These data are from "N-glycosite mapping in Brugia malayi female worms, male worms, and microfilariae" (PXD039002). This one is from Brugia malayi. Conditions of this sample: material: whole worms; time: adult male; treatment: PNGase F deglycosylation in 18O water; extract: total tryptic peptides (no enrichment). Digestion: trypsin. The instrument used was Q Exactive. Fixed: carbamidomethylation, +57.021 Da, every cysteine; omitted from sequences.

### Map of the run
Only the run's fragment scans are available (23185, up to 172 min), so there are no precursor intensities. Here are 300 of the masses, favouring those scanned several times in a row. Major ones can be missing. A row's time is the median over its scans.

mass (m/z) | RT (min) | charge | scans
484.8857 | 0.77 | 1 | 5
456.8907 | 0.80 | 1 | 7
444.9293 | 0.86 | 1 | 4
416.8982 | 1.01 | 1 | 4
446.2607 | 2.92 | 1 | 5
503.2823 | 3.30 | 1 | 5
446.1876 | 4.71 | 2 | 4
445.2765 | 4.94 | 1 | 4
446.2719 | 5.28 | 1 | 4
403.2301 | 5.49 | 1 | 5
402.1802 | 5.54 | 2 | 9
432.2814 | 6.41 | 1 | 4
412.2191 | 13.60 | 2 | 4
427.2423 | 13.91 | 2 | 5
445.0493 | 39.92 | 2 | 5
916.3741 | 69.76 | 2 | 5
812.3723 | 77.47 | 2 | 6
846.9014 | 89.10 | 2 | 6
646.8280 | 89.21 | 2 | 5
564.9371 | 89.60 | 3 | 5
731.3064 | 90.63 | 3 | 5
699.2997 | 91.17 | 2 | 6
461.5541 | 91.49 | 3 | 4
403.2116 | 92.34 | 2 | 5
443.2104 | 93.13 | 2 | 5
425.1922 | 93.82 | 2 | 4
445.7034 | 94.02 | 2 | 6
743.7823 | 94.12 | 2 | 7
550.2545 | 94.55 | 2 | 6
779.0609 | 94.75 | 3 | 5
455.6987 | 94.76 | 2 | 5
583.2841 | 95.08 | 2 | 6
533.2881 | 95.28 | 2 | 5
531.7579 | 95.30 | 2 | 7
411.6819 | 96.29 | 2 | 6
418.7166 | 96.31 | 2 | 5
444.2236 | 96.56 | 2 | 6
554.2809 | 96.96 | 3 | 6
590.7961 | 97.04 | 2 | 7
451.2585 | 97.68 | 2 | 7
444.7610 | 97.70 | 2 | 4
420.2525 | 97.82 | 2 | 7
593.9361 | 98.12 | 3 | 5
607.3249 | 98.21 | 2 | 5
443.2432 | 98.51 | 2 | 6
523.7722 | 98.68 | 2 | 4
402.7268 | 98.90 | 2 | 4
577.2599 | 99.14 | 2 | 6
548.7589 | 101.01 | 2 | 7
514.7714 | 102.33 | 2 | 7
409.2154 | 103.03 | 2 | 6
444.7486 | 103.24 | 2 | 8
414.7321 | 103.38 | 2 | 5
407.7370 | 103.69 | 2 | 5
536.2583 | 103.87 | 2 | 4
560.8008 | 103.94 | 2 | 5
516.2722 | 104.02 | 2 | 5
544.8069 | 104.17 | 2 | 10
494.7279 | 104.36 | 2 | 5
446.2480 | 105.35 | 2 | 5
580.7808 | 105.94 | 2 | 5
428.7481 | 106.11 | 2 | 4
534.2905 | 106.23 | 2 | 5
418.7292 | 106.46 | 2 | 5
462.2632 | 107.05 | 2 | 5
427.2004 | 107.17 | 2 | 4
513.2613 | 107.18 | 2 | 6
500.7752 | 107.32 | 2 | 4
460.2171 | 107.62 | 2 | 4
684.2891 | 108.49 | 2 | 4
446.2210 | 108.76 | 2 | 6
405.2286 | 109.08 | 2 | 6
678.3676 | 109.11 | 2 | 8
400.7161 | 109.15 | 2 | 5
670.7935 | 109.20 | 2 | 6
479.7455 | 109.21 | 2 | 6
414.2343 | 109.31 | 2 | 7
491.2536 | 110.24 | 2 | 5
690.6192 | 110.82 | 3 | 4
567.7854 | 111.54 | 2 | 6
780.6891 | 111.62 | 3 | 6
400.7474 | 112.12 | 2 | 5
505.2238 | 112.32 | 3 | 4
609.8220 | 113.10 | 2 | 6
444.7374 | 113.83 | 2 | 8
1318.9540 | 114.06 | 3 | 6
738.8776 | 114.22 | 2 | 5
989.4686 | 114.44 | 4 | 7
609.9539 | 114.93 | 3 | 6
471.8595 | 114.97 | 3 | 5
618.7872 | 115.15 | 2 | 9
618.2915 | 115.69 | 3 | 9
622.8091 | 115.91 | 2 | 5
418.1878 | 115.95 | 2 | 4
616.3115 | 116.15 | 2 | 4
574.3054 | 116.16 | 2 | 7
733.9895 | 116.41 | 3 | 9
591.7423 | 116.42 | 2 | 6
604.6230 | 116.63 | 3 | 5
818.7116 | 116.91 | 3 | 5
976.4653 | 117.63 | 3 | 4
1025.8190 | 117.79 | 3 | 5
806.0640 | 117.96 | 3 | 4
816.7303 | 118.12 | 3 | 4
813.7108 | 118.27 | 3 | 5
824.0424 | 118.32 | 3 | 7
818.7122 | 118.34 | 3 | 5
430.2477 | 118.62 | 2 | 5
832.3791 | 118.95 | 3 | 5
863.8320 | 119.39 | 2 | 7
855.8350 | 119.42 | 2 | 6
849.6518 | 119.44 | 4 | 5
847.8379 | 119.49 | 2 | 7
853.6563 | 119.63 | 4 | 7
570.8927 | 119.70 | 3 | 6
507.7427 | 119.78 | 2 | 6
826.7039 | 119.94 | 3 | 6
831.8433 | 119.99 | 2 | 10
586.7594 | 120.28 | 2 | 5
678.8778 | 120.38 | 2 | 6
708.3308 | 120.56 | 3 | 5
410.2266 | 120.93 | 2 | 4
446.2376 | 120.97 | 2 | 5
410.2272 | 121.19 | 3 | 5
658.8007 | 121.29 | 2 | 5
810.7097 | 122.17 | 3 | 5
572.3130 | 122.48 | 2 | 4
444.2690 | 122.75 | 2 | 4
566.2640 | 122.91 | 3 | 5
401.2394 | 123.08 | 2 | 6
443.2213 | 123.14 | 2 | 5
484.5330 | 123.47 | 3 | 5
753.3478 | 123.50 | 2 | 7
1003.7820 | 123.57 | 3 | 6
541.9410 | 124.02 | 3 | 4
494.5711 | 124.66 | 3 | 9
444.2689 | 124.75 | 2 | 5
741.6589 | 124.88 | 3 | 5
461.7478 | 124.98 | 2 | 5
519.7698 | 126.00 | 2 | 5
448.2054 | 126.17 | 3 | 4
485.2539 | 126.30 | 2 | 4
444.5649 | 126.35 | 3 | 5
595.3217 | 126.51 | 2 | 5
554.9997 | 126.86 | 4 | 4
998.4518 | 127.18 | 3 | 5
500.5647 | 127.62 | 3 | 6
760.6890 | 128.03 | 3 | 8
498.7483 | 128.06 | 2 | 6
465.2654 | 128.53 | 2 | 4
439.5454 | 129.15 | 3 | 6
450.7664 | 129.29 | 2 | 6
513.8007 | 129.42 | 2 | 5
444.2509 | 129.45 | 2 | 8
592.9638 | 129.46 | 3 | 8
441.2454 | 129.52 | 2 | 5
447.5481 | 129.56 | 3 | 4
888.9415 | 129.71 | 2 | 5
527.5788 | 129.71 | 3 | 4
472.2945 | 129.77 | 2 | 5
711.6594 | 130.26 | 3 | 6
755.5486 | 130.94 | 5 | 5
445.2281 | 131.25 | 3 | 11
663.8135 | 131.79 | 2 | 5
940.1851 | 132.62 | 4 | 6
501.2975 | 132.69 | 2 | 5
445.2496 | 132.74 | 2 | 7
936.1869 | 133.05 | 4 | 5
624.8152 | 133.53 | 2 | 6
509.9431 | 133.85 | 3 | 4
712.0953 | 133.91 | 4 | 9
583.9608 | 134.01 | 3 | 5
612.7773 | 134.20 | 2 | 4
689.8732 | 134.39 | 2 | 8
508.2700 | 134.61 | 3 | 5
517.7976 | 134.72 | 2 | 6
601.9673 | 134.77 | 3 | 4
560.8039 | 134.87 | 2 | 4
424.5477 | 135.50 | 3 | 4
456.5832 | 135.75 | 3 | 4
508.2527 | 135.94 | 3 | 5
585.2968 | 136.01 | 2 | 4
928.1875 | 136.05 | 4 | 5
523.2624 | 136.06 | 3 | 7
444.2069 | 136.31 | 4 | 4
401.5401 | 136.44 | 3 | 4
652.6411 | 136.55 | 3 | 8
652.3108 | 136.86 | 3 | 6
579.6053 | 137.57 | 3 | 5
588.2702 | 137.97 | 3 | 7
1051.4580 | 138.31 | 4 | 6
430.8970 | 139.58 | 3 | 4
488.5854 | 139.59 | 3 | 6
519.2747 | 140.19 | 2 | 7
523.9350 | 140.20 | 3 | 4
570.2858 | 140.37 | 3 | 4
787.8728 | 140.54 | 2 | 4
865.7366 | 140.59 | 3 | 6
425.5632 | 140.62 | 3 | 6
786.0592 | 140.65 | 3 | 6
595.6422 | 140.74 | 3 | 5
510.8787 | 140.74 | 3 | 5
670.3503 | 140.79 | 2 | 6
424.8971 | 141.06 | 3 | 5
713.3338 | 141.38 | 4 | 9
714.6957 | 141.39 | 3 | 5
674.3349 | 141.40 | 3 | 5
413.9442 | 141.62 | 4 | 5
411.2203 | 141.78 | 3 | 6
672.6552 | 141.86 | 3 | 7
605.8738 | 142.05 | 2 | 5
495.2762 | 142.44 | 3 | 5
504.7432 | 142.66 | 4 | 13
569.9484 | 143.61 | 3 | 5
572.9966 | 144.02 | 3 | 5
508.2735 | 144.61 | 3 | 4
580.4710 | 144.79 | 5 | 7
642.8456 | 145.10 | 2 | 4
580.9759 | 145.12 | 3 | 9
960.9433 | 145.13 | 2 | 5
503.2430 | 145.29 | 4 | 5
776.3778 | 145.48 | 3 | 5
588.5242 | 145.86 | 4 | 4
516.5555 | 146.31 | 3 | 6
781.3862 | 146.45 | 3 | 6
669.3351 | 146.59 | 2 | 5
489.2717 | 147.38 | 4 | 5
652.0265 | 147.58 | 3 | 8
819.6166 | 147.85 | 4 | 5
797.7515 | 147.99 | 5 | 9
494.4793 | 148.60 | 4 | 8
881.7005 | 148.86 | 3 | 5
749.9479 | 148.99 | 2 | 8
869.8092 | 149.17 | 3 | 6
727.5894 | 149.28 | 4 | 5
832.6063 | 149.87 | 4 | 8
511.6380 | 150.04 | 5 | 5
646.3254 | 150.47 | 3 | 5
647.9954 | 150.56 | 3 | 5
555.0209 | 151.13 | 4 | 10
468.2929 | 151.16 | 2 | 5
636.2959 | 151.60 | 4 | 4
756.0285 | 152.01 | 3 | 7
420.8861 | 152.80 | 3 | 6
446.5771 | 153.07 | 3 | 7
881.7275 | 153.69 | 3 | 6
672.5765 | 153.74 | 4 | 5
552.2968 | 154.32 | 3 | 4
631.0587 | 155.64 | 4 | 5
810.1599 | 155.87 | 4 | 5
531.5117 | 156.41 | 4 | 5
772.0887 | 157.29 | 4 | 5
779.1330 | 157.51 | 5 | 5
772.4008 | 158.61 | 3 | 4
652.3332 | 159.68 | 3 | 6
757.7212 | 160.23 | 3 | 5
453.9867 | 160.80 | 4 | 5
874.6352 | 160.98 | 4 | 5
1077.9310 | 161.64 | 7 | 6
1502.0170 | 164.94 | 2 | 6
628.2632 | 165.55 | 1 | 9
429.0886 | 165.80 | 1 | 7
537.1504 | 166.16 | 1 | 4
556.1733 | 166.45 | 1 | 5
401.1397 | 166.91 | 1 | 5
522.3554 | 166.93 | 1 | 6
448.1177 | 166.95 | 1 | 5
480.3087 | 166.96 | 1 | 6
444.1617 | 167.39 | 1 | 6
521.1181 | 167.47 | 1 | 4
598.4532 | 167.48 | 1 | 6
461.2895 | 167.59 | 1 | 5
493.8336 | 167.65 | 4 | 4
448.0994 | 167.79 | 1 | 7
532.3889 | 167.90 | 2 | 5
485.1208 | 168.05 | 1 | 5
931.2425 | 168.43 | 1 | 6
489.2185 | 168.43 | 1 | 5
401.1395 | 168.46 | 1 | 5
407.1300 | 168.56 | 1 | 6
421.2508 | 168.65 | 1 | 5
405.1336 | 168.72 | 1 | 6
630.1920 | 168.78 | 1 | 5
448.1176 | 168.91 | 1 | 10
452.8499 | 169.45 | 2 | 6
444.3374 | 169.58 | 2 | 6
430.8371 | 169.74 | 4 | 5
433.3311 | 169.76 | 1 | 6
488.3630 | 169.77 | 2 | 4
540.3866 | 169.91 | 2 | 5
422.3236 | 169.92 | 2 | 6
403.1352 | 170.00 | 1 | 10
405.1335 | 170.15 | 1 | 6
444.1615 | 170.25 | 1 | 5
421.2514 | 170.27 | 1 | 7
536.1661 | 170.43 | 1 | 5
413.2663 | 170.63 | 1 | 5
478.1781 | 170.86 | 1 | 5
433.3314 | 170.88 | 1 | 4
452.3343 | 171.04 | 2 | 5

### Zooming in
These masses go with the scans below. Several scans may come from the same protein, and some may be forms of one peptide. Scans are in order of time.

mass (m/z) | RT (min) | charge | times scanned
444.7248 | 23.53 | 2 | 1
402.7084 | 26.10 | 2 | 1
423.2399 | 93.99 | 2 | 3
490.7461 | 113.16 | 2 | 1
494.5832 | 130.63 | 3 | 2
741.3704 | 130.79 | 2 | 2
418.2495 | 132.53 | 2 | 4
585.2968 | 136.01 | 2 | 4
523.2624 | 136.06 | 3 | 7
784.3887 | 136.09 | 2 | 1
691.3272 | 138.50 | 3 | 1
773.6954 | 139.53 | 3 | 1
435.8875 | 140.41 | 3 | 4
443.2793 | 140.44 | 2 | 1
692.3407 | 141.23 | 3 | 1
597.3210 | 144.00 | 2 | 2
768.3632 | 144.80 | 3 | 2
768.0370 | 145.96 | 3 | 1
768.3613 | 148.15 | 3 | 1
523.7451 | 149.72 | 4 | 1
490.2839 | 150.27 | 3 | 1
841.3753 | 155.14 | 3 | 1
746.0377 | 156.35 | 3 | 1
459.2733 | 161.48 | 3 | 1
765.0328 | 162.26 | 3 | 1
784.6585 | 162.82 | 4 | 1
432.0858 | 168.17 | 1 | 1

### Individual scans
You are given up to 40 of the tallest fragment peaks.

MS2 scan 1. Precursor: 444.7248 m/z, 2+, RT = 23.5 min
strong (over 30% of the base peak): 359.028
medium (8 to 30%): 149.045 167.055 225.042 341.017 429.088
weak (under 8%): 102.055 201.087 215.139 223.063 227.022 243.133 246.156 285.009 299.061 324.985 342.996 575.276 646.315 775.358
Putative IDs:
  LEAEAEAR - strong
Protein: BMA-VIG-1 (Bma-vig-1, A0A0H5S2C6)
Fragment assignments: 246.156 [y(2)] | 575.276 [y(5)] | 646.315 [y(6)] | 775.358 [y(7)] | 243.133 [b(2)] | 215.139 [a(2)] | 102.055 [immonium E]

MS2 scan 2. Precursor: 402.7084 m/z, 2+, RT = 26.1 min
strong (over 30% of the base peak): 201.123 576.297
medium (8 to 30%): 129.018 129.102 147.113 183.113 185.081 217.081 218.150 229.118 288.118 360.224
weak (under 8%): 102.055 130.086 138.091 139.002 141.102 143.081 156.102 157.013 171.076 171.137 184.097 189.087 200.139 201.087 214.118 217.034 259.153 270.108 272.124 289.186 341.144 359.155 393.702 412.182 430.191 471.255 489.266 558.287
Putative IDs:
  DLSEAAAK - very strong
Protein: Malate dehydrogenase (bma-mdh-2, A0A0H5SP26)
Fragment assignments: 147.113 [y(1)] | 218.150 [y(2)] | 289.186 [y(3)] | 360.224 [y(4)] | 489.266 [y(5)] | 576.297 [y(6)] | 229.118 [b(2)] | 129.102 [y(1)-H2O] | 130.086 [y(1)-NH3] | 200.139 [y(2)-H2O] | 471.255 [y(5)-H2O] | 558.287 [y(6)-H2O] | 201.123 [a(2)] | 393.702 [precursor-H2O 2+] | 143.081 [int(AA)] | 189.087 [int(SE-CO)] | 201.087 [int(EA)] | 214.118 [int(AAA)] | 217.081 [int(SE)] | 270.108 [int(SEA-H2O)] | 272.124 [int(EAA)] | 288.118 [int(SEA)] | 359.155 [int(SEAA)] | 102.055 [immonium E]

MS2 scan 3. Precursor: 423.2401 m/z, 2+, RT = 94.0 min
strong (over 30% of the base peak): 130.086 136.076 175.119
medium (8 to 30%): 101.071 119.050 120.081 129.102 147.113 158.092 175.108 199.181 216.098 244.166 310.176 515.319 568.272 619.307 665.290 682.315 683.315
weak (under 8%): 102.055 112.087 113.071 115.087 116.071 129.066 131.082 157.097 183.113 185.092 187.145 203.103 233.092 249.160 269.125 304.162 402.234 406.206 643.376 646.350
Putative IDs:
  TTQLGTPK - very strong
Protein: BMA-ILE-1 (bma-ile-1, A0A0I9N661)
Fragment assignments: 147.113 [y(1)] | 244.166 [y(2)] | 402.234 [y(4)] | 515.319 [y(5)] | 643.376 [y(6)] | 203.103 [b(2)] | 129.102 [y(1)-H2O] | 130.086 [y(1)-NH3] | 249.160 [y(5)-H2O 2+] | 185.092 [b(2)-H2O] | 175.108 [a(2)] | 101.071 [immonium Q]

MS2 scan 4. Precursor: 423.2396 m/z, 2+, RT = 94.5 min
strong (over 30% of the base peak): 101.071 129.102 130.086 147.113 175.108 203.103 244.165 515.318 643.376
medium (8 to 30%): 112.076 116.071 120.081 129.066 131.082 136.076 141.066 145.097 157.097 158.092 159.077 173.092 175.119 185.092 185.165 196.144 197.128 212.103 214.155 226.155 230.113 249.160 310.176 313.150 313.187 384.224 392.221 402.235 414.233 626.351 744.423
The same precursor as scan 3. Recurring here: scan 3's b(2), y(1), y(2), y(4), y(5) and y(6).
Putative IDs:
  TTQLGTPK - very strong
Protein: BMA-ILE-1 (bma-ile-1, A0A0I9N661)
Fragment assignments: 147.113 [y(1)] | 244.165 [y(2)] | 402.235 [y(4)] | 515.318 [y(5)] | 643.376 [y(6)] | 744.423 [y(7)] | 203.103 [b(2)] | 129.102 [y(1)-H2O] | 130.086 [y(1)-NH3] | 226.155 [y(2)-H2O] | 384.224 [y(4)-H2O] | 249.160 [y(5)-H2O 2+] | 626.351 [y(6)-NH3] | 313.187 [y(6)-H2O 2+] | 185.092 [b(2)-H2O] | 313.150 [b(3)-H2O] | 175.108 [a(2)] | 414.233 [precursor-H2O 2+] | 131.082 [int(GT-CO)] | 141.066 [int(GT-H2O)] | 159.077 [int(GT)] | 212.103 [int(TQ-H2O)] | 230.113 [int(TQ)] | 101.071 [immonium Q]

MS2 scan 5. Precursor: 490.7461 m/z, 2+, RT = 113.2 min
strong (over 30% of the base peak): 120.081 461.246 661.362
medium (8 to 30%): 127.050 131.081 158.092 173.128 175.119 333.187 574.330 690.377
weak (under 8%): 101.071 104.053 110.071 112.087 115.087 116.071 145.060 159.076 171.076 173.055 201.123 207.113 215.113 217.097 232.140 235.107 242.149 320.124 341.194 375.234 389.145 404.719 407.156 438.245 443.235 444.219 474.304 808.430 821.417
Putative IDs:
  GDFSIQTGR - strong
Protein: Nucleoside diphosphate kinase (NDK, P48817)
Fragment assignments: 175.119 [y(1)] | 232.140 [y(2)] | 333.187 [y(3)] | 461.246 [y(4)] | 574.330 [y(5)] | 661.362 [y(6)] | 808.430 [y(7)] | 404.719 [y(7) 2+] | 173.055 [b(2)] | 320.124 [b(3)] | 407.156 [b(4)] | 158.092 [y(1)-NH3] | 215.113 [y(2)-NH3] | 443.235 [y(4)-H2O] | 444.219 [y(4)-NH3] | 389.145 [b(4)-H2O] | 145.060 [a(2)] | 131.081 [int(TG-CO)] | 159.076 [int(TG)] | 173.128 [int(SI-CO)] | 201.123 [int(SI)] | 207.113 [int(FS-CO)] | 217.097 [int(FS-H2O)] | 235.107 [int(FS)] | 242.149 [int(IQ)] | 101.071 [immonium Q] | 112.087 [immonium R-NH3] | 120.081 [immonium F]

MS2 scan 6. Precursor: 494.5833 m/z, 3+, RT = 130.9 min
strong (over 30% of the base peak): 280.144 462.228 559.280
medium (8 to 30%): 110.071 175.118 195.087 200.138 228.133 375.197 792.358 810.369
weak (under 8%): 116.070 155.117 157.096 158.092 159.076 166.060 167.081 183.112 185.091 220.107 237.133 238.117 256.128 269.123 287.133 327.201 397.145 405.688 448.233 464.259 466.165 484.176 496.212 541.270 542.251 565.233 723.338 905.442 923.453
Putative IDs:
  NIVHGSDSLPSAER - very strong
Protein: Nucleoside diphosphate kinase (NDK, P48817)
Fragment assignments: 175.118 [y(1)] | 375.197 [y(3)] | 462.228 [y(4)] | 559.280 [y(5)] | 280.144 [y(5) 2+] | 228.133 [b(2)] | 327.201 [b(3)] | 464.259 [b(4)] | 723.338 [b(7)] | 810.369 [b(8)] | 405.688 [b(8) 2+] | 923.453 [b(9)] | 158.092 [y(1)-NH3] | 287.133 [y(2)-NH3] | 541.270 [y(5)-H2O] | 542.251 [y(5)-NH3] | 792.358 [b(8)-H2O] | 905.442 [b(9)-H2O] | 200.138 [a(2)] | 157.096 [int(PS-CO)] | 159.076 [int(SA)] | 167.081 [int(PS-H2O)] | 185.091 [int(PS)] | 195.087 [int(HG)] | 237.133 [int(VH)] | 238.117 [int(PSA-H2O)] | 256.128 [int(PSA)] | 397.145 [int(HGSD)] | 110.071 [immonium H]

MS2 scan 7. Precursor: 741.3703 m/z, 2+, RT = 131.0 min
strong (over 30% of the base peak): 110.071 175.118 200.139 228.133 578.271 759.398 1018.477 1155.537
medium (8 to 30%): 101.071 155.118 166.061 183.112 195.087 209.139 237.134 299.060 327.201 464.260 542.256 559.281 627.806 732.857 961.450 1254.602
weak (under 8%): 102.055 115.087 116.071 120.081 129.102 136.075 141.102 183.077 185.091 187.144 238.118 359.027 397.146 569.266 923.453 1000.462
Same neutral mass as scan 6, at another charge and at about the same time. Shared peaks include that scan's b(2), b(3), b(4), b(9), y(1) and y(5).
Putative IDs:
  NIVHGSDSLPSAER - very strong
Protein: Nucleoside diphosphate kinase (NDK, P48817)
Fragment assignments: 175.118 [y(1)] | 559.281 [y(5)] | 759.398 [y(7)] | 961.450 [y(9)] | 1018.477 [y(10)] | 1155.537 [y(11)] | 578.271 [y(11) 2+] | 1254.602 [y(12)] | 627.806 [y(12) 2+] | 228.133 [b(2)] | 327.201 [b(3)] | 464.260 [b(4)] | 923.453 [b(9)] | 542.256 [y(5)-NH3] | 1000.462 [y(10)-H2O] | 569.266 [y(11)-H2O 2+] | 200.139 [a(2)] | 732.857 [precursor-NH3 2+] | 185.091 [int(PS)] | 195.087 [int(HG)] | 209.139 [int(VH-CO)] | 237.134 [int(VH)] | 397.146 [int(HGSD)] | 102.055 [immonium E] | 110.071 [immonium H]

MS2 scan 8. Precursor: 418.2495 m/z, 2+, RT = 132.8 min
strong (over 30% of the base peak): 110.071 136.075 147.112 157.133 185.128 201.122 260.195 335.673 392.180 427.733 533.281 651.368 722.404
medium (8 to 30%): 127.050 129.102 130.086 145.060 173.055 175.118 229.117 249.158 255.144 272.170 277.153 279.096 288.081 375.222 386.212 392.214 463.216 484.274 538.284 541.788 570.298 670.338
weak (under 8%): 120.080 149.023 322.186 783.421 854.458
Putative IDs:
  LALYDIK - very strong
Protein: Malate dehydrogenase (bma-mdh-2, A0A0H5SP26)
Fragment assignments: 147.112 [y(1)] | 260.195 [y(2)] | 375.222 [y(3)] | 538.284 [y(4)] | 651.368 [y(5)] | 722.404 [y(6)] | 185.128 [b(2)] | 129.102 [y(1)-H2O] | 130.086 [y(1)-NH3] | 157.133 [a(2)] | 201.122 [int(DI-CO)] | 229.117 [int(DI)] | 249.158 [int(LY-CO)] | 277.153 [int(LY)] | 279.096 [int(YD)] | 392.180 [int(LYD)] | 463.216 [int(ALYD)] | 136.075 [immonium Y]

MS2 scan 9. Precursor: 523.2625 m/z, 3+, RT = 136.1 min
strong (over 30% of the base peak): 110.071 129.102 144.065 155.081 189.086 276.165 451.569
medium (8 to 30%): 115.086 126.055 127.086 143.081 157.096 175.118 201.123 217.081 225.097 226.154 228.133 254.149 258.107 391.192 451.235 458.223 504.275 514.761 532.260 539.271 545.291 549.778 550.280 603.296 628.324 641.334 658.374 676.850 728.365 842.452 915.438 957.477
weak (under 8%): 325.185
Putative IDs:
  DTPGVAADLSHIDTR - very strong
Protein: Malate dehydrogenase (bma-mdh-2, A0A0H5SP26)
Fragment assignments: 175.118 [y(1)] | 276.165 [y(2)] | 391.192 [y(3)] | 504.275 [y(4)] | 641.334 [y(5)] | 728.365 [y(6)] | 549.778 [y(10) 2+] | 451.235 [y(13) 3+] | 217.081 [b(2)] | 189.086 [a(2)] | 228.133 [int(GVA)] | 254.149 [int(PGV)] | 258.107 [int(AAD)] | 325.185 [int(PGVA)] | 110.071 [immonium H]

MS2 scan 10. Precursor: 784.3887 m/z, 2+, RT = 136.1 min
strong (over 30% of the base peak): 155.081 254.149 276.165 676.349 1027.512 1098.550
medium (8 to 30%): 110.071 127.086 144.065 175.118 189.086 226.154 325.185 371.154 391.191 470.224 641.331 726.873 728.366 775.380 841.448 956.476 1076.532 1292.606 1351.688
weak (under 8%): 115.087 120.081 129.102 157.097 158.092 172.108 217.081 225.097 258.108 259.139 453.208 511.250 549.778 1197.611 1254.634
The same neutral mass as scan 9, in a different charge state and at about the same time. The peaks in common include that scan's b(2), y(1), y(2), y(3), y(5), y(6) and y(10) 2+.
Putative IDs:
  DTPGVAADLSHIDTR - very strong
Protein: Malate dehydrogenase (bma-mdh-2, A0A0H5SP26)
Fragment assignments: 175.118 [y(1)] | 276.165 [y(2)] | 391.191 [y(3)] | 641.331 [y(5)] | 728.366 [y(6)] | 841.448 [y(7)] | 956.476 [y(8)] | 1027.512 [y(9)] | 1098.550 [y(10)] | 549.778 [y(10) 2+] | 1197.611 [y(11)] | 1254.634 [y(12)] | 1351.688 [y(13)] | 676.349 [y(13) 2+] | 726.873 [y(14) 2+] | 217.081 [b(2)] | 371.154 [b(4)] | 470.224 [b(5)] | 1292.606 [b(13)] | 158.092 [y(1)-NH3] | 259.139 [y(2)-NH3] | 189.086 [a(2)] | 775.380 [precursor-H2O 2+] | 127.086 [int(PG-CO)] | 129.102 [int(GV-CO)] | 155.081 [int(PG)] | 157.097 [int(GV)] | 225.097 [int(SH)] | 254.149 [int(PGV)] | 258.108 [int(AAD)] | 325.185 [int(PGVA)] | 453.208 [int(DLSH)] | 511.250 [int(PGVAAD)] | 110.071 [immonium H]

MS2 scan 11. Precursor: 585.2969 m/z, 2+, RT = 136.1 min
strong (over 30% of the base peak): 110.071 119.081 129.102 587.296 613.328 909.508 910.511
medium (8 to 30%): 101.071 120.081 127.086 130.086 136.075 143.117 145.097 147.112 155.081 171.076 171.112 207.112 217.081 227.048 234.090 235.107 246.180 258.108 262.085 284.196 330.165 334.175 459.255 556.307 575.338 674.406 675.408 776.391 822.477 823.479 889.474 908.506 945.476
Putative IDs:
  TCSFVSEIVK - very strong
Protein: Purine nucleoside phosphorylase (bma-pnp-1, A0A0H5RZ85)
Fragment assignments: 147.112 [y(1)] | 246.180 [y(2)] | 575.338 [y(5)] | 674.406 [y(6)] | 908.506 [y(8)] | 262.085 [b(2)] | 129.102 [y(1)-H2O] | 130.086 [y(1)-NH3] | 234.090 [a(2)] | 120.081 [immonium F]

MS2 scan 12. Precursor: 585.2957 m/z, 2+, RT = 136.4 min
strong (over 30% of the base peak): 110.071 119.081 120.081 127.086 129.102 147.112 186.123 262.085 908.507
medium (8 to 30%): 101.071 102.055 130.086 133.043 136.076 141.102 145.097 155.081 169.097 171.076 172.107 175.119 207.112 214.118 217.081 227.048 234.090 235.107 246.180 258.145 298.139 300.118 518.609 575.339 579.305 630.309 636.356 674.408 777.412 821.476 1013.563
The same precursor as scan 11 and at about the same time. Shared peaks include scan 11's b(2), y(1), y(2), y(5), y(6) and y(8).
Putative IDs:
  TCSFVSEIVK - very strong
Protein: Purine nucleoside phosphorylase (bma-pnp-1, A0A0H5RZ85)
Fragment assignments: 147.112 [y(1)] | 246.180 [y(2)] | 575.339 [y(5)] | 674.408 [y(6)] | 821.476 [y(7)] | 908.507 [y(8)] | 262.085 [b(2)] | 129.102 [y(1)-H2O] | 130.086 [y(1)-NH3] | 234.090 [a(2)] | 102.055 [immonium E] | 120.081 [immonium F] | 133.043 [immonium C(cam)]

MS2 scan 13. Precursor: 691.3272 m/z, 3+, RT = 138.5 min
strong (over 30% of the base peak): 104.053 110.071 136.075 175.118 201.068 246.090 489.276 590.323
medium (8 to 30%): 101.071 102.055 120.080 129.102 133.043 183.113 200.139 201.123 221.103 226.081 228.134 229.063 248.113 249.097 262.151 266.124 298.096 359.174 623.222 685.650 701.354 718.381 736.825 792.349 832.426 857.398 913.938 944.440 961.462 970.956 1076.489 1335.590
Putative IDs:
  MNLIQHCVDENQTNISR - very strong
Protein: MICOS complex subunit MIC10 (Bm4332, A0A0H5S8G9)
Fragment assignments: 175.118 [y(1)] | 262.151 [y(2)] | 489.276 [y(4)] | 590.323 [y(5)] | 718.381 [y(6)] | 832.426 [y(7)] | 961.462 [y(8)] | 1076.489 [y(9)] | 1335.590 [y(11)] | 736.825 [y(12) 2+] | 857.398 [y(14) 2+] | 913.938 [y(15) 2+] | 970.956 [y(16) 2+] | 246.090 [b(2)] | 359.174 [b(3)] | 792.349 [b(13) 2+] | 701.354 [y(6)-NH3] | 944.440 [y(8)-NH3] | 229.063 [b(2)-NH3] | 685.650 [precursor-NH3 3+] | 183.113 [int(IS-H2O)] | 200.139 [int(NL-CO)] | 201.123 [int(IS)] | 228.134 [int(NL)] | 266.124 [int(QH)] | 298.096 [int(HC)] | 101.071 [immonium Q] | 102.055 [immonium E] | 104.053 [immonium M] | 110.071 [immonium H] | 133.043 [immonium C(cam)]

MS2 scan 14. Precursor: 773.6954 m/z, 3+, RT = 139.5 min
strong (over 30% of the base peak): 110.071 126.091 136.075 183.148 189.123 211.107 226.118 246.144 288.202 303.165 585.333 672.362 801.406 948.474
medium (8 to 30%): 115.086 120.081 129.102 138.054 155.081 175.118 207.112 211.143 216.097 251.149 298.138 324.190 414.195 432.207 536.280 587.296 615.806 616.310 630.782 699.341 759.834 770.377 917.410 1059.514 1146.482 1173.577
Putative IDs:
  IHEGVYAM[Oxidation]N[Deamidated]GGPQFESPAELR - strong
Protein: Purine nucleoside phosphorylase (bma-pnp-1, A0A0H5RZ85)
Fragment assignments: 175.118 [y(1)] | 288.202 [y(2)] | 585.333 [y(5)] | 672.362 [y(6)] | 801.406 [y(7)] | 948.474 [y(8)] | 1173.577 [y(10)] | 587.296 [y(10) 2+] | 615.806 [y(11) 2+] | 251.149 [b(2)] | 536.280 [b(5)] | 699.341 [b(6)] | 770.377 [b(7)] | 917.410 [b(8)] | 1146.482 [b(11)] | 759.834 [b(14) 2+] | 1059.514 [y(9)-NH3] | 155.081 [int(GP)] | 226.118 [int(PQ)] | 298.138 [int(PAE)] | 110.071 [immonium H] | 120.081 [immonium F] | 136.075 [immonium Y] | 616.310 [y(11) 2+ 13C]

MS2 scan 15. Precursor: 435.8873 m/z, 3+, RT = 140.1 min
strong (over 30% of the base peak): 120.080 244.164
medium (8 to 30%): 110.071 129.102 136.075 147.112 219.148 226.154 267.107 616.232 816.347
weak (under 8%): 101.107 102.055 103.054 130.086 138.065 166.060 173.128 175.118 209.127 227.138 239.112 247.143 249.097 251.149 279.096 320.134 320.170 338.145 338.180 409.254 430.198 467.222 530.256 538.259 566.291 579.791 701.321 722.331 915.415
Putative IDs:
  FVSLHEAYDPK - very strong
Protein: Purine nucleoside phosphorylase (bma-pnp-1, A0A0H5RZ85)
Fragment assignments: 147.112 [y(1)] | 244.164 [y(2)] | 722.331 [y(6)] | 430.198 [y(7) 2+] | 530.256 [y(9) 2+] | 579.791 [y(10) 2+] | 247.143 [b(2)] | 129.102 [y(1)-H2O] | 130.086 [y(1)-NH3] | 226.154 [y(2)-H2O] | 227.138 [y(2)-NH3] | 219.148 [a(2)] | 239.112 [int(HE-CO)] | 249.097 [int(HE-H2O)] | 251.149 [int(LH)] | 267.107 [int(HE)] | 279.096 [int(YD)] | 320.134 [int(HEA-H2O)] | 320.170 [int(SLH-H2O)] | 338.145 [int(HEA)] | 338.180 [int(SLH)] | 467.222 [int(SLHE)] | 101.107 [immonium K] | 102.055 [immonium E] | 110.071 [immonium H] | 120.080 [immonium F] | 136.075 [immonium Y]

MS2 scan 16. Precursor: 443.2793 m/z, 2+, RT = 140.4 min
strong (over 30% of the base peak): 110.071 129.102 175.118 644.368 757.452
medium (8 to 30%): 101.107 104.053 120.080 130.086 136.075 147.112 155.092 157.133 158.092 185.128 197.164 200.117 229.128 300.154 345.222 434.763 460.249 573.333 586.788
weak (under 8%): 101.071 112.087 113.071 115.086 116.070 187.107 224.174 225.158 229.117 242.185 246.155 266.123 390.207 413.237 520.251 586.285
Putative IDs:
  KLAIDVAR - very strong
Protein: Purine nucleoside phosphorylase (bma-pnp-1, A0A0H5RZ85)
Fragment assignments: 175.118 [y(1)] | 246.155 [y(2)] | 345.222 [y(3)] | 460.249 [y(4)] | 573.333 [y(5)] | 644.368 [y(6)] | 757.452 [y(7)] | 242.185 [b(2)] | 158.092 [y(1)-NH3] | 229.128 [y(2)-NH3] | 224.174 [b(2)-H2O] | 225.158 [b(2)-NH3] | 101.107 [a(1)] | 434.763 [precursor-NH3 2+] | 157.133 [int(LA-CO)] | 185.128 [int(LA)] | 229.117 [int(ID)] | 300.154 [int(AID)] | 413.237 [int(LAID)] | 112.087 [immonium R-NH3]

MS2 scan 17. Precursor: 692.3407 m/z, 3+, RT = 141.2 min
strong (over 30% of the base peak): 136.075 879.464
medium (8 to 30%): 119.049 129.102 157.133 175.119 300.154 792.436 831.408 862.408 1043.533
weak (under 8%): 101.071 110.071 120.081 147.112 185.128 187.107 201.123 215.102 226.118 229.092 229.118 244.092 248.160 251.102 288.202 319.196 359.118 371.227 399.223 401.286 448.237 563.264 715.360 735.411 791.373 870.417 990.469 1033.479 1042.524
Putative IDs:
  IADVLDQDYYSGGNYIIR - very strong
Protein: cGMP-dependent protein kinase egl-4 (Bma-pkg-1, A0A1U7F0T0)
Fragment assignments: 175.119 [y(1)] | 288.202 [y(2)] | 401.286 [y(3)] | 735.411 [y(6)] | 792.436 [y(7)] | 879.464 [y(8)] | 1042.524 [y(9)] | 185.128 [b(2)] | 300.154 [b(3)] | 399.223 [b(4)] | 870.417 [b(8)] | 1033.479 [b(9)] | 157.133 [a(2)] | 371.227 [a(4)] | 187.107 [int(DV-CO)] | 201.123 [int(LD-CO)] | 215.102 [int(DV)] | 229.092 [int(GGN)] | 229.118 [int(LD)] | 244.092 [int(DQ)] | 251.102 [int(YS)] | 359.118 [int(DQD)] | 101.071 [immonium Q] | 136.075 [immonium Y] | 1043.533 [y(9) 13C]

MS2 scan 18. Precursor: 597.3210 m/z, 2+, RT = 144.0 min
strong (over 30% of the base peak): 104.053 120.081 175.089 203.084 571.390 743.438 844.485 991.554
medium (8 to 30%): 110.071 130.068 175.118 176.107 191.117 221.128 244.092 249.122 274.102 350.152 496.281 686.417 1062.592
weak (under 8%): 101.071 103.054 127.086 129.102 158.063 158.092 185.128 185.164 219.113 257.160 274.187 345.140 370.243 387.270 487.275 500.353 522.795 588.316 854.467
Putative IDs:
  MAFTGDALLVR - very strong
Protein: Persulfide dioxygenase ETHE1, mitochondrial (bma-ethe-1, A0A0K0J6E1)
Fragment assignments: 175.118 [y(1)] | 274.187 [y(2)] | 387.270 [y(3)] | 500.353 [y(4)] | 571.390 [y(5)] | 686.417 [y(6)] | 743.438 [y(7)] | 844.485 [y(8)] | 991.554 [y(9)] | 496.281 [y(9) 2+] | 1062.592 [y(10)] | 203.084 [b(2)] | 350.152 [b(3)] | 158.092 [y(1)-NH3] | 257.160 [y(2)-NH3] | 370.243 [y(3)-NH3] | 487.275 [y(9)-H2O 2+] | 522.795 [y(10)-H2O 2+] | 175.089 [a(2)] | 588.316 [precursor-H2O 2+] | 185.128 [int(AL)] | 191.117 [int(AF-CO)] | 219.113 [int(AF)] | 221.128 [int(FT-CO)] | 244.092 [int(GDA)] | 249.122 [int(FT)] | 274.102 [int(TGD)] | 345.140 [int(TGDA)] | 104.053 [immonium M] | 120.081 [immonium F]

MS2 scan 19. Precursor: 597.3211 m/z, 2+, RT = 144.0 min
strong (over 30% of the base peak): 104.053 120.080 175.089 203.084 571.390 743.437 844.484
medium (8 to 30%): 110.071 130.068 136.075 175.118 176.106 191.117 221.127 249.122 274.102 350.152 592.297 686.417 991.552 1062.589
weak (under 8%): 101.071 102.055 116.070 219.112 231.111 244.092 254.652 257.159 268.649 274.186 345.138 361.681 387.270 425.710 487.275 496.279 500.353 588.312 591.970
The same precursor as scan 18 and at about the same time. The peaks in common include that scan's y(4), y(5), y(6), y(7), y(8), y(9), y(9) 2+ and y(10).
Putative IDs:
  MAFTGDALLVR - very strong
Protein: Persulfide dioxygenase ETHE1, mitochondrial (bma-ethe-1, A0A0K0J6E1)
Fragment assignments: 175.118 [y(1)] | 274.186 [y(2)] | 387.270 [y(3)] | 500.353 [y(4)] | 571.390 [y(5)] | 686.417 [y(6)] | 743.437 [y(7)] | 844.484 [y(8)] | 991.552 [y(9)] | 496.279 [y(9) 2+] | 1062.589 [y(10)] | 203.084 [b(2)] | 350.152 [b(3)] | 257.159 [y(2)-NH3] | 487.275 [y(9)-H2O 2+] | 175.089 [a(2)] | 588.312 [precursor-H2O 2+] | 191.117 [int(AF-CO)] | 219.112 [int(AF)] | 221.127 [int(FT-CO)] | 231.111 [int(FT-H2O)] | 244.092 [int(GDA)] | 249.122 [int(FT)] | 274.102 [int(TGD)] | 345.138 [int(TGDA)] | 104.053 [immonium M] | 120.080 [immonium F]

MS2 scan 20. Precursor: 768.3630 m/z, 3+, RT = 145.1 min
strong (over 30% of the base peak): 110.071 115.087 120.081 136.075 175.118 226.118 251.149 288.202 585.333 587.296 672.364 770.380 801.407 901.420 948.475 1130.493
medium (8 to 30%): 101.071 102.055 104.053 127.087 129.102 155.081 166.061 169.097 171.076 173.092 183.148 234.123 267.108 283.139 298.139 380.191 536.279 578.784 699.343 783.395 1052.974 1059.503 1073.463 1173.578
Against scan 14, the neutral mass is about 16.00 Da lighter. The peaks in common include scan 14's y(1), y(2), y(5), y(6), y(7), y(8), y(10) and y(10) 2+. Shifted by that mass: scan 14's b(8) to 901.420, b(11) to 1130.493.
Putative IDs:
  IHEGVYAMN[Deamidated]GGPQFESPAELR - strong
Protein: Purine nucleoside phosphorylase (bma-pnp-1, A0A0H5RZ85)
Fragment assignments: 175.118 [y(1)] | 288.202 [y(2)] | 585.333 [y(5)] | 672.364 [y(6)] | 801.407 [y(7)] | 948.475 [y(8)] | 1173.578 [y(10)] | 587.296 [y(10) 2+] | 251.149 [b(2)] | 380.191 [b(3)] | 536.279 [b(5)] | 699.343 [b(6)] | 770.380 [b(7)] | 901.420 [b(8)] | 1073.463 [b(10)] | 1130.493 [b(11)] | 783.395 [y(7)-H2O] | 1059.503 [y(9)-NH3] | 578.784 [y(10)-NH3 2+] | 127.087 [int(GP-CO)] | 155.081 [int(GP)] | 169.097 [int(PA)] | 226.118 [int(PQ)] | 267.108 [int(HE)] | 283.139 [int(GPQ)] | 298.139 [int(PAE)] | 101.071 [immonium Q] | 102.055 [immonium E] | 104.053 [immonium M] | 110.071 [immonium H] | 120.081 [immonium F] | 136.075 [immonium Y]

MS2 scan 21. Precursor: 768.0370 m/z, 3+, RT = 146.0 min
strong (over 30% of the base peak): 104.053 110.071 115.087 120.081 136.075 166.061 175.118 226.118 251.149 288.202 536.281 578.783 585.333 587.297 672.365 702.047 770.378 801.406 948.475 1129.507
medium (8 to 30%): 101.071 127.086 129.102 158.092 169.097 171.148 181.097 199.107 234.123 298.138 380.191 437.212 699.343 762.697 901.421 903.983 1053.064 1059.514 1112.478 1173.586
Against scan 20, this peptide measures about 0.98 Da lighter. Shared peaks include scan 20's y(1), y(2), y(5), y(6), y(7), y(8), y(10) and y(10) 2+. Shifted by that mass: that scan's b(11) to 1129.507.
Putative IDs:
  IHEGVYAMNGGPQFESPAELR - very strong
Protein: Purine nucleoside phosphorylase (bma-pnp-1, A0A0H5RZ85)
Fragment assignments: 175.118 [y(1)] | 288.202 [y(2)] | 585.333 [y(5)] | 672.365 [y(6)] | 801.406 [y(7)] | 948.475 [y(8)] | 1173.586 [y(10)] | 587.297 [y(10) 2+] | 251.149 [b(2)] | 380.191 [b(3)] | 437.212 [b(4)] | 536.281 [b(5)] | 699.343 [b(6)] | 770.378 [b(7)] | 901.421 [b(8)] | 1129.507 [b(11)] | 158.092 [y(1)-NH3] | 1059.514 [y(9)-NH3] | 578.783 [y(10)-NH3 2+] | 1112.478 [b(11)-NH3] | 169.097 [int(PA)] | 226.118 [int(PQ)] | 298.138 [int(PAE)] | 101.071 [immonium Q] | 104.053 [immonium M] | 110.071 [immonium H] | 120.081 [immonium F] | 136.075 [immonium Y]

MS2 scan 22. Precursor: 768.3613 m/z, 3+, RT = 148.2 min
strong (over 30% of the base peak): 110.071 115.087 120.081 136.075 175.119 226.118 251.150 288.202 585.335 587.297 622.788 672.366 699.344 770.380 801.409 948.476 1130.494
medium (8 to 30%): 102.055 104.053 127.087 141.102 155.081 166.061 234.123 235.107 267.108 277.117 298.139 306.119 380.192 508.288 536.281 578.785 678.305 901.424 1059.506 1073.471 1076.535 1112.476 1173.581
Same precursor as scan 20, but 3 min later. The peaks in common include scan 20's y(1), y(2), y(5), y(6), y(7), y(8), y(10) and y(10) 2+.
Putative IDs:
  IHEGVYAMN[Deamidated]GGPQFESPAELR - strong
Protein: Purine nucleoside phosphorylase (bma-pnp-1, A0A0H5RZ85)
Fragment assignments: 175.119 [y(1)] | 288.202 [y(2)] | 585.335 [y(5)] | 672.366 [y(6)] | 801.409 [y(7)] | 948.476 [y(8)] | 1076.535 [y(9)] | 1173.581 [y(10)] | 587.297 [y(10) 2+] | 251.150 [b(2)] | 380.192 [b(3)] | 536.281 [b(5)] | 699.344 [b(6)] | 770.380 [b(7)] | 901.424 [b(8)] | 1073.471 [b(10)] | 1130.494 [b(11)] | 678.305 [b(13) 2+] | 1059.506 [y(9)-NH3] | 578.785 [y(10)-NH3 2+] | 1112.476 [b(11)-H2O] | 508.288 [a(5)] | 127.087 [int(GP-CO)] | 155.081 [int(GP)] | 226.118 [int(PQ)] | 235.107 [int(YA)] | 267.108 [int(HE)] | 277.117 [int(FE)] | 298.139 [int(PAE)] | 102.055 [immonium E] | 104.053 [immonium M] | 110.071 [immonium H] | 120.081 [immonium F] | 136.075 [immonium Y]

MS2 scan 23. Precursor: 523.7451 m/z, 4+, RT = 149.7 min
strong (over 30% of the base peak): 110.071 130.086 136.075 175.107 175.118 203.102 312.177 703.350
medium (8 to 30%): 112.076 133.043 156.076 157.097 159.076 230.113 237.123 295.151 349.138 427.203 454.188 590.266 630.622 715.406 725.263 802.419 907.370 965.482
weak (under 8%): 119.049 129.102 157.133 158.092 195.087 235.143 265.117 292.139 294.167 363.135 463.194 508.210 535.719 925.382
Putative IDs:
  TTPGHTDGCVTYVLYDHR - strong
Protein: Persulfide dioxygenase ETHE1, mitochondrial (bma-ethe-1, A0A0K0J6E1)
Fragment assignments: 175.118 [y(1)] | 312.177 [y(2)] | 427.203 [y(3)] | 590.266 [y(4)] | 703.350 [y(5)] | 802.419 [y(6)] | 965.482 [y(7)] | 630.622 [y(16) 3+] | 203.102 [b(2)] | 158.092 [y(1)-NH3] | 294.167 [y(2)-H2O] | 295.151 [y(2)-NH3] | 175.107 [a(2)] | 195.087 [int(GH)] | 237.123 [int(TY-CO)] | 265.117 [int(TY)] | 292.139 [int(PGH)] | 508.210 [int(PGHTD)] | 110.071 [immonium H] | 133.043 [immonium C(cam)] | 136.075 [immonium Y]

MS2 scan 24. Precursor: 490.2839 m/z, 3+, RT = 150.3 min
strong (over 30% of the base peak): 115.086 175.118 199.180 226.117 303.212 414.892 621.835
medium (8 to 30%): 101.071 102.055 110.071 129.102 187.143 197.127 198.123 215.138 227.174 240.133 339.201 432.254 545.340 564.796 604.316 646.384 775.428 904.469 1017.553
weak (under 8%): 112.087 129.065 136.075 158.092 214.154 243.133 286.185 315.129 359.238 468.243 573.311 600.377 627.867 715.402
Putative IDs:
  LIPQLEETIEKR - very strong
Protein: cGMP-dependent protein kinase egl-4 (Bma-pkg-1, A0A1U7F0T0)
Fragment assignments: 175.118 [y(1)] | 303.212 [y(2)] | 432.254 [y(3)] | 545.340 [y(4)] | 646.384 [y(5)] | 775.428 [y(6)] | 904.469 [y(7)] | 1017.553 [y(8)] | 573.311 [y(9) 2+] | 621.835 [y(10) 2+] | 414.892 [y(10) 3+] | 227.174 [b(2)] | 158.092 [y(1)-NH3] | 286.185 [y(2)-NH3] | 564.796 [y(9)-NH3 2+] | 199.180 [a(2)] | 187.143 [int(TI-CO)] | 197.127 [int(TI-H2O)] | 198.123 [int(PQ-CO)] | 215.138 [int(TI)] | 226.117 [int(PQ)] | 243.133 [int(LE)] | 339.201 [int(IPQ)] | 468.243 [int(PQLE)] | 101.071 [immonium Q] | 102.055 [immonium E] | 112.087 [immonium R-NH3]

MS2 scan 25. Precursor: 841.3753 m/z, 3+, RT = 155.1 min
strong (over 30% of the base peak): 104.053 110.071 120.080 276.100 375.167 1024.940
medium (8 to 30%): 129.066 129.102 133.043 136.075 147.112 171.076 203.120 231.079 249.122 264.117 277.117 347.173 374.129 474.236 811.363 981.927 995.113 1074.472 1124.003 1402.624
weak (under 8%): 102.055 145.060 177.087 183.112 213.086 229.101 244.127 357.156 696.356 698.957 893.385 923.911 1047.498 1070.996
Putative IDs:
  SGMVVSDGNCITSMDHFGHIISSA - strong
Protein: Bm2744 (Bm2744, A0A5S6PIL4)
Fragment assignments: 177.087 [y(2)] | 264.117 [y(3)] | 1402.624 [y(13)] | 923.911 [y(17) 2+] | 1024.940 [y(19) 2+] | 1074.472 [y(20) 2+] | 1124.003 [y(21) 2+] | 145.060 [b(2)] | 276.100 [b(3)] | 375.167 [b(4)] | 474.236 [b(5)] | 357.156 [b(4)-H2O] | 347.173 [a(4)] | 374.129 [int(SDGN)] | 104.053 [immonium M] | 110.071 [immonium H] | 120.080 [immonium F] | 133.043 [immonium C(cam)]

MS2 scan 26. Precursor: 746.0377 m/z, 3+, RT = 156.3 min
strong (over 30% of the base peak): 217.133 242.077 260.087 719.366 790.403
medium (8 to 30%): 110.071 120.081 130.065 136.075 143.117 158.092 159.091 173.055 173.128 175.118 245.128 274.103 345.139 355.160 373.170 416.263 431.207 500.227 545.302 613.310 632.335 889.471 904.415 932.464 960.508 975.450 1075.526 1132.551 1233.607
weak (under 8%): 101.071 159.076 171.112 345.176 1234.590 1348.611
Putative IDs:
  DGSIPFWSITGDAVASSEQLR - very strong
Protein: BMA-ILE-1 (bma-ile-1, A0A0I9N661)
Fragment assignments: 175.118 [y(1)] | 416.263 [y(3)] | 545.302 [y(4)] | 632.335 [y(5)] | 719.366 [y(6)] | 790.403 [y(7)] | 889.471 [y(8)] | 960.508 [y(9)] | 1075.526 [y(10)] | 1132.551 [y(11)] | 1233.607 [y(12)] | 932.464 [y(17) 2+] | 173.055 [b(2)] | 260.087 [b(3)] | 373.170 [b(4)] | 158.092 [y(1)-NH3] | 242.077 [b(3)-H2O] | 355.160 [b(4)-H2O] | 345.176 [a(4)] | 143.117 [int(AV-CO)] | 159.076 [int(TG)] | 171.112 [int(AV)] | 217.133 [int(PF-CO)] | 245.128 [int(PF)] | 274.103 [int(TGD)] | 345.139 [int(SEQ)] | 431.207 [int(PFW)] | 101.071 [immonium Q] | 120.081 [immonium F] | 159.091 [immonium W]

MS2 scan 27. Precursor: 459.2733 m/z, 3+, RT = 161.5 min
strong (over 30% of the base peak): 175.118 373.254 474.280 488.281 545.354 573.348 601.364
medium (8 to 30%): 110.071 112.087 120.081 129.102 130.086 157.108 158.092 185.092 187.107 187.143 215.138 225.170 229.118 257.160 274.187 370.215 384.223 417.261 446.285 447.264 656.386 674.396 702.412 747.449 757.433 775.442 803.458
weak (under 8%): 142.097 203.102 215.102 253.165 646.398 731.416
Putative IDs:
  RIFGVTTLDVVR - very strong
Protein: Malate dehydrogenase (bma-mdh-2, A0A0H5SP26)
Fragment assignments: 175.118 [y(1)] | 274.187 [y(2)] | 373.254 [y(3)] | 488.281 [y(4)] | 601.364 [y(5)] | 702.412 [y(6)] | 803.458 [y(7)] | 417.261 [b(3)] | 474.280 [b(4)] | 573.348 [b(5)] | 674.396 [b(6)] | 775.442 [b(7)] | 157.108 [y(1)-H2O] | 158.092 [y(1)-NH3] | 257.160 [y(2)-NH3] | 253.165 [b(2)-NH3] | 656.386 [b(6)-H2O] | 757.433 [b(7)-H2O] | 446.285 [a(4)] | 545.354 [a(5)] | 646.398 [a(6)] | 747.449 [a(7)] | 185.092 [int(TT-H2O)] | 187.107 [int(DV-CO)] | 187.143 [int(TL-CO)] | 203.102 [int(TT)] | 215.102 [int(DV)] | 215.138 [int(TL)] | 229.118 [int(LD)] | 112.087 [immonium R-NH3] | 120.081 [immonium F]

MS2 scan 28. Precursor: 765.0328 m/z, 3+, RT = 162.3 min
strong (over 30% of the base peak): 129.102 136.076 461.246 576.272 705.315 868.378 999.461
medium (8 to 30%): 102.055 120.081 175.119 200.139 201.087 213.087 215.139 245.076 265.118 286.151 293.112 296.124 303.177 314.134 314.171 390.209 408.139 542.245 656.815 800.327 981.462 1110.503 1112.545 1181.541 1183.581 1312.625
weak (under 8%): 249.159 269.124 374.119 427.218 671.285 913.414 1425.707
Putative IDs:
  AKPDTLDEEIAEIYEDASQR - very strong
Protein: BMA-ILE-1 (bma-ile-1, A0A0I9N661)
Fragment assignments: 175.119 [y(1)] | 303.177 [y(2)] | 390.209 [y(3)] | 461.246 [y(4)] | 576.272 [y(5)] | 705.315 [y(6)] | 868.378 [y(7)] | 981.462 [y(8)] | 1110.503 [y(9)] | 1181.541 [y(10)] | 200.139 [b(2)] | 999.461 [b(9)] | 1112.545 [b(10)] | 1183.581 [b(11)] | 1312.625 [b(12)] | 656.815 [b(12) 2+] | 1425.707 [b(13)] | 286.151 [y(2)-NH3] | 201.087 [int(AE)] | 213.087 [int(PD)] | 215.139 [int(TL)] | 245.076 [int(DE)] | 265.118 [int(YE-CO)] | 293.112 [int(YE)] | 296.124 [int(PDT-H2O)] | 314.134 [int(PDT)] | 314.171 [int(EIA)] | 374.119 [int(DEE)] | 408.139 [int(YED)] | 427.218 [int(PDTL)] | 542.245 [int(PDTLD)] | 671.285 [int(PDTLDE)] | 102.055 [immonium E] | 136.076 [immonium Y]

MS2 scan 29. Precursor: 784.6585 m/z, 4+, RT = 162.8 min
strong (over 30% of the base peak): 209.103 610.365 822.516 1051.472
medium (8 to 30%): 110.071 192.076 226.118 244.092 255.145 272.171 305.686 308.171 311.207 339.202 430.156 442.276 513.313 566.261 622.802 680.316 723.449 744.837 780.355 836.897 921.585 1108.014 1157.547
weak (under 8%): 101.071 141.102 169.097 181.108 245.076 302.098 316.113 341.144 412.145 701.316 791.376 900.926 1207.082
Putative IDs:
  AHVTGHTSPNELDEALQDADIVVIPAGLPR - very strong
Protein: Malate dehydrogenase (bma-mdh-2, A0A0H5SP26)
Fragment assignments: 272.171 [y(2)] | 442.276 [y(4)] | 513.313 [y(5)] | 610.365 [y(6)] | 305.686 [y(6) 2+] | 723.449 [y(7)] | 822.516 [y(8)] | 921.585 [y(9)] | 209.103 [b(2)] | 308.171 [b(3)] | 791.376 [b(8)] | 566.261 [b(11) 2+] | 622.802 [b(12) 2+] | 680.316 [b(13) 2+] | 744.837 [b(14) 2+] | 780.355 [b(15) 2+] | 836.897 [b(16) 2+] | 900.926 [b(17) 2+] | 1051.472 [b(20) 2+] | 701.316 [b(20) 3+] | 1108.014 [b(21) 2+] | 1157.547 [b(22) 2+] | 1207.082 [b(23) 2+] | 255.145 [y(2)-NH3] | 181.108 [a(2)] | 141.102 [int(PA-CO)] | 169.097 [int(PA)] | 226.118 [int(PAG)] | 244.092 [int(NE)] | 245.076 [int(DE)] | 302.098 [int(DAD)] | 316.113 [int(DEA)] | 339.202 [int(IPAG)] | 341.144 [int(PNE)] | 430.156 [int(QDAD)] | 101.071 [immonium Q] | 110.071 [immonium H]

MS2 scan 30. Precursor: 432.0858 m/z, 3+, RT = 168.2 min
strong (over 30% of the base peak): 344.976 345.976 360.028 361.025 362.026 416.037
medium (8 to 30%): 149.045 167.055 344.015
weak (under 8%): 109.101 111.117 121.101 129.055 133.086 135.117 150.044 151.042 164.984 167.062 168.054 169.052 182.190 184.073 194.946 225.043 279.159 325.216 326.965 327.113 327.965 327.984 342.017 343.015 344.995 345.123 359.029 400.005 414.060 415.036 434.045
Putative IDs: no peptide assigned

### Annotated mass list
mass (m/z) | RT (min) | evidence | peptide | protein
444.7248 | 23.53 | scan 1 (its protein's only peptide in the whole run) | LEAEAEAR | Bma-vig-1 (rests on one peptide)
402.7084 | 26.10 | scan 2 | DLSEAAAK | bma-mdh-2
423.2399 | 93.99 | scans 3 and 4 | TTQLGTPK | bma-ile-1
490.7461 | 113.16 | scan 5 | GDFSIQTGR | NDK
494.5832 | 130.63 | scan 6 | NIVHGSDSLPSAER | NDK
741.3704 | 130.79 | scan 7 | NIVHGSDSLPSAER | NDK
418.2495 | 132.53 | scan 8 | LALYDIK | bma-mdh-2
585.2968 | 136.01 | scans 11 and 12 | TCSFVSEIVK | bma-pnp-1
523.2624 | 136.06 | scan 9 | DTPGVAADLSHIDTR | bma-mdh-2
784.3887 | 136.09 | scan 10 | DTPGVAADLSHIDTR | bma-mdh-2
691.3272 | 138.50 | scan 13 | MNLIQHCVDENQTNISR | MICOS complex subunit MIC10 (A0A0H5S8G9)
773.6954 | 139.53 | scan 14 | IHEGVYAM[Oxidation]N[Deamidated]GGPQFESPAELR | bma-pnp-1
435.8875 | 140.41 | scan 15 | FVSLHEAYDPK | bma-pnp-1
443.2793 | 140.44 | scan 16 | KLAIDVAR | bma-pnp-1
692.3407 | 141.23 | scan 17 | IADVLDQDYYSGGNYIIR | Bma-pkg-1
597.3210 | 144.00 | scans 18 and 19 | MAFTGDALLVR | bma-ethe-1
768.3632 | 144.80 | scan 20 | IHEGVYAMN[Deamidated]GGPQFESPAELR | bma-pnp-1
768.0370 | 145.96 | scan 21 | IHEGVYAMNGGPQFESPAELR | bma-pnp-1
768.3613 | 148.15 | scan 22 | IHEGVYAMN[Deamidated]GGPQFESPAELR | bma-pnp-1
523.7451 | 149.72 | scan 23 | TTPGHTDGCVTYVLYDHR | bma-ethe-1
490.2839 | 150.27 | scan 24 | LIPQLEETIEKR | Bma-pkg-1
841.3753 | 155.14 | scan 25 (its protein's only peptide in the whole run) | SGMVVSDGNCITSMDHFGHIISSA | Bm2744 (A0A5S6PIL4) (rests on one peptide)
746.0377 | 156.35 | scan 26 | DGSIPFWSITGDAVASSEQLR | bma-ile-1
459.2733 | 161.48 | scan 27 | RIFGVTTLDVVR | bma-mdh-2
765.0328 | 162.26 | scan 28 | AKPDTLDEEIAEIYEDASQR | bma-ile-1
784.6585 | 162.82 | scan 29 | AHVTGHTSPNELDEALQDADIVVIPAGLPR | bma-mdh-2
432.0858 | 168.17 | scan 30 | unlabelled | -

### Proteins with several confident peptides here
- Scans 2, 8, 9, 10, 27 and 29: 5 peptides of Malate dehydrogenase (bma-mdh-2, A0A0H5SP26). These scans cover residues 95-146, 165-172 and 207-218 of its 378 residues.
- Scans 3, 4, 26 and 28: 3 peptides of BMA-ILE-1 (bma-ile-1, A0A0I9N661). These scans cover residues 46-66, 297-316 and 452-459 of its 505 residues.
- Scans 5, 6 and 7: 2 peptides of Nucleoside diphosphate kinase (NDK, P48817). These scans cover residues 107-129 of its 153 residues.
- Scans 11, 12, 14, 15, 16, 20, 21 and 22: 4 peptides of Purine nucleoside phosphorylase (bma-pnp-1, A0A0H5RZ85). These scans cover residues 174-184, 187-194, 200-220 and 284-293 of its 295 residues.
- Scans 17 and 24: 2 peptides of cGMP-dependent protein kinase egl-4 (Bma-pkg-1, A0A1U7F0T0). These scans cover residues 129-140 and 392-409 of its 840 residues.
- Scans 18, 19 and 23: 2 peptides of Persulfide dioxygenase ETHE1, mitochondrial (bma-ethe-1, A0A0K0J6E1). These scans cover residues 113-141 of its 242 residues.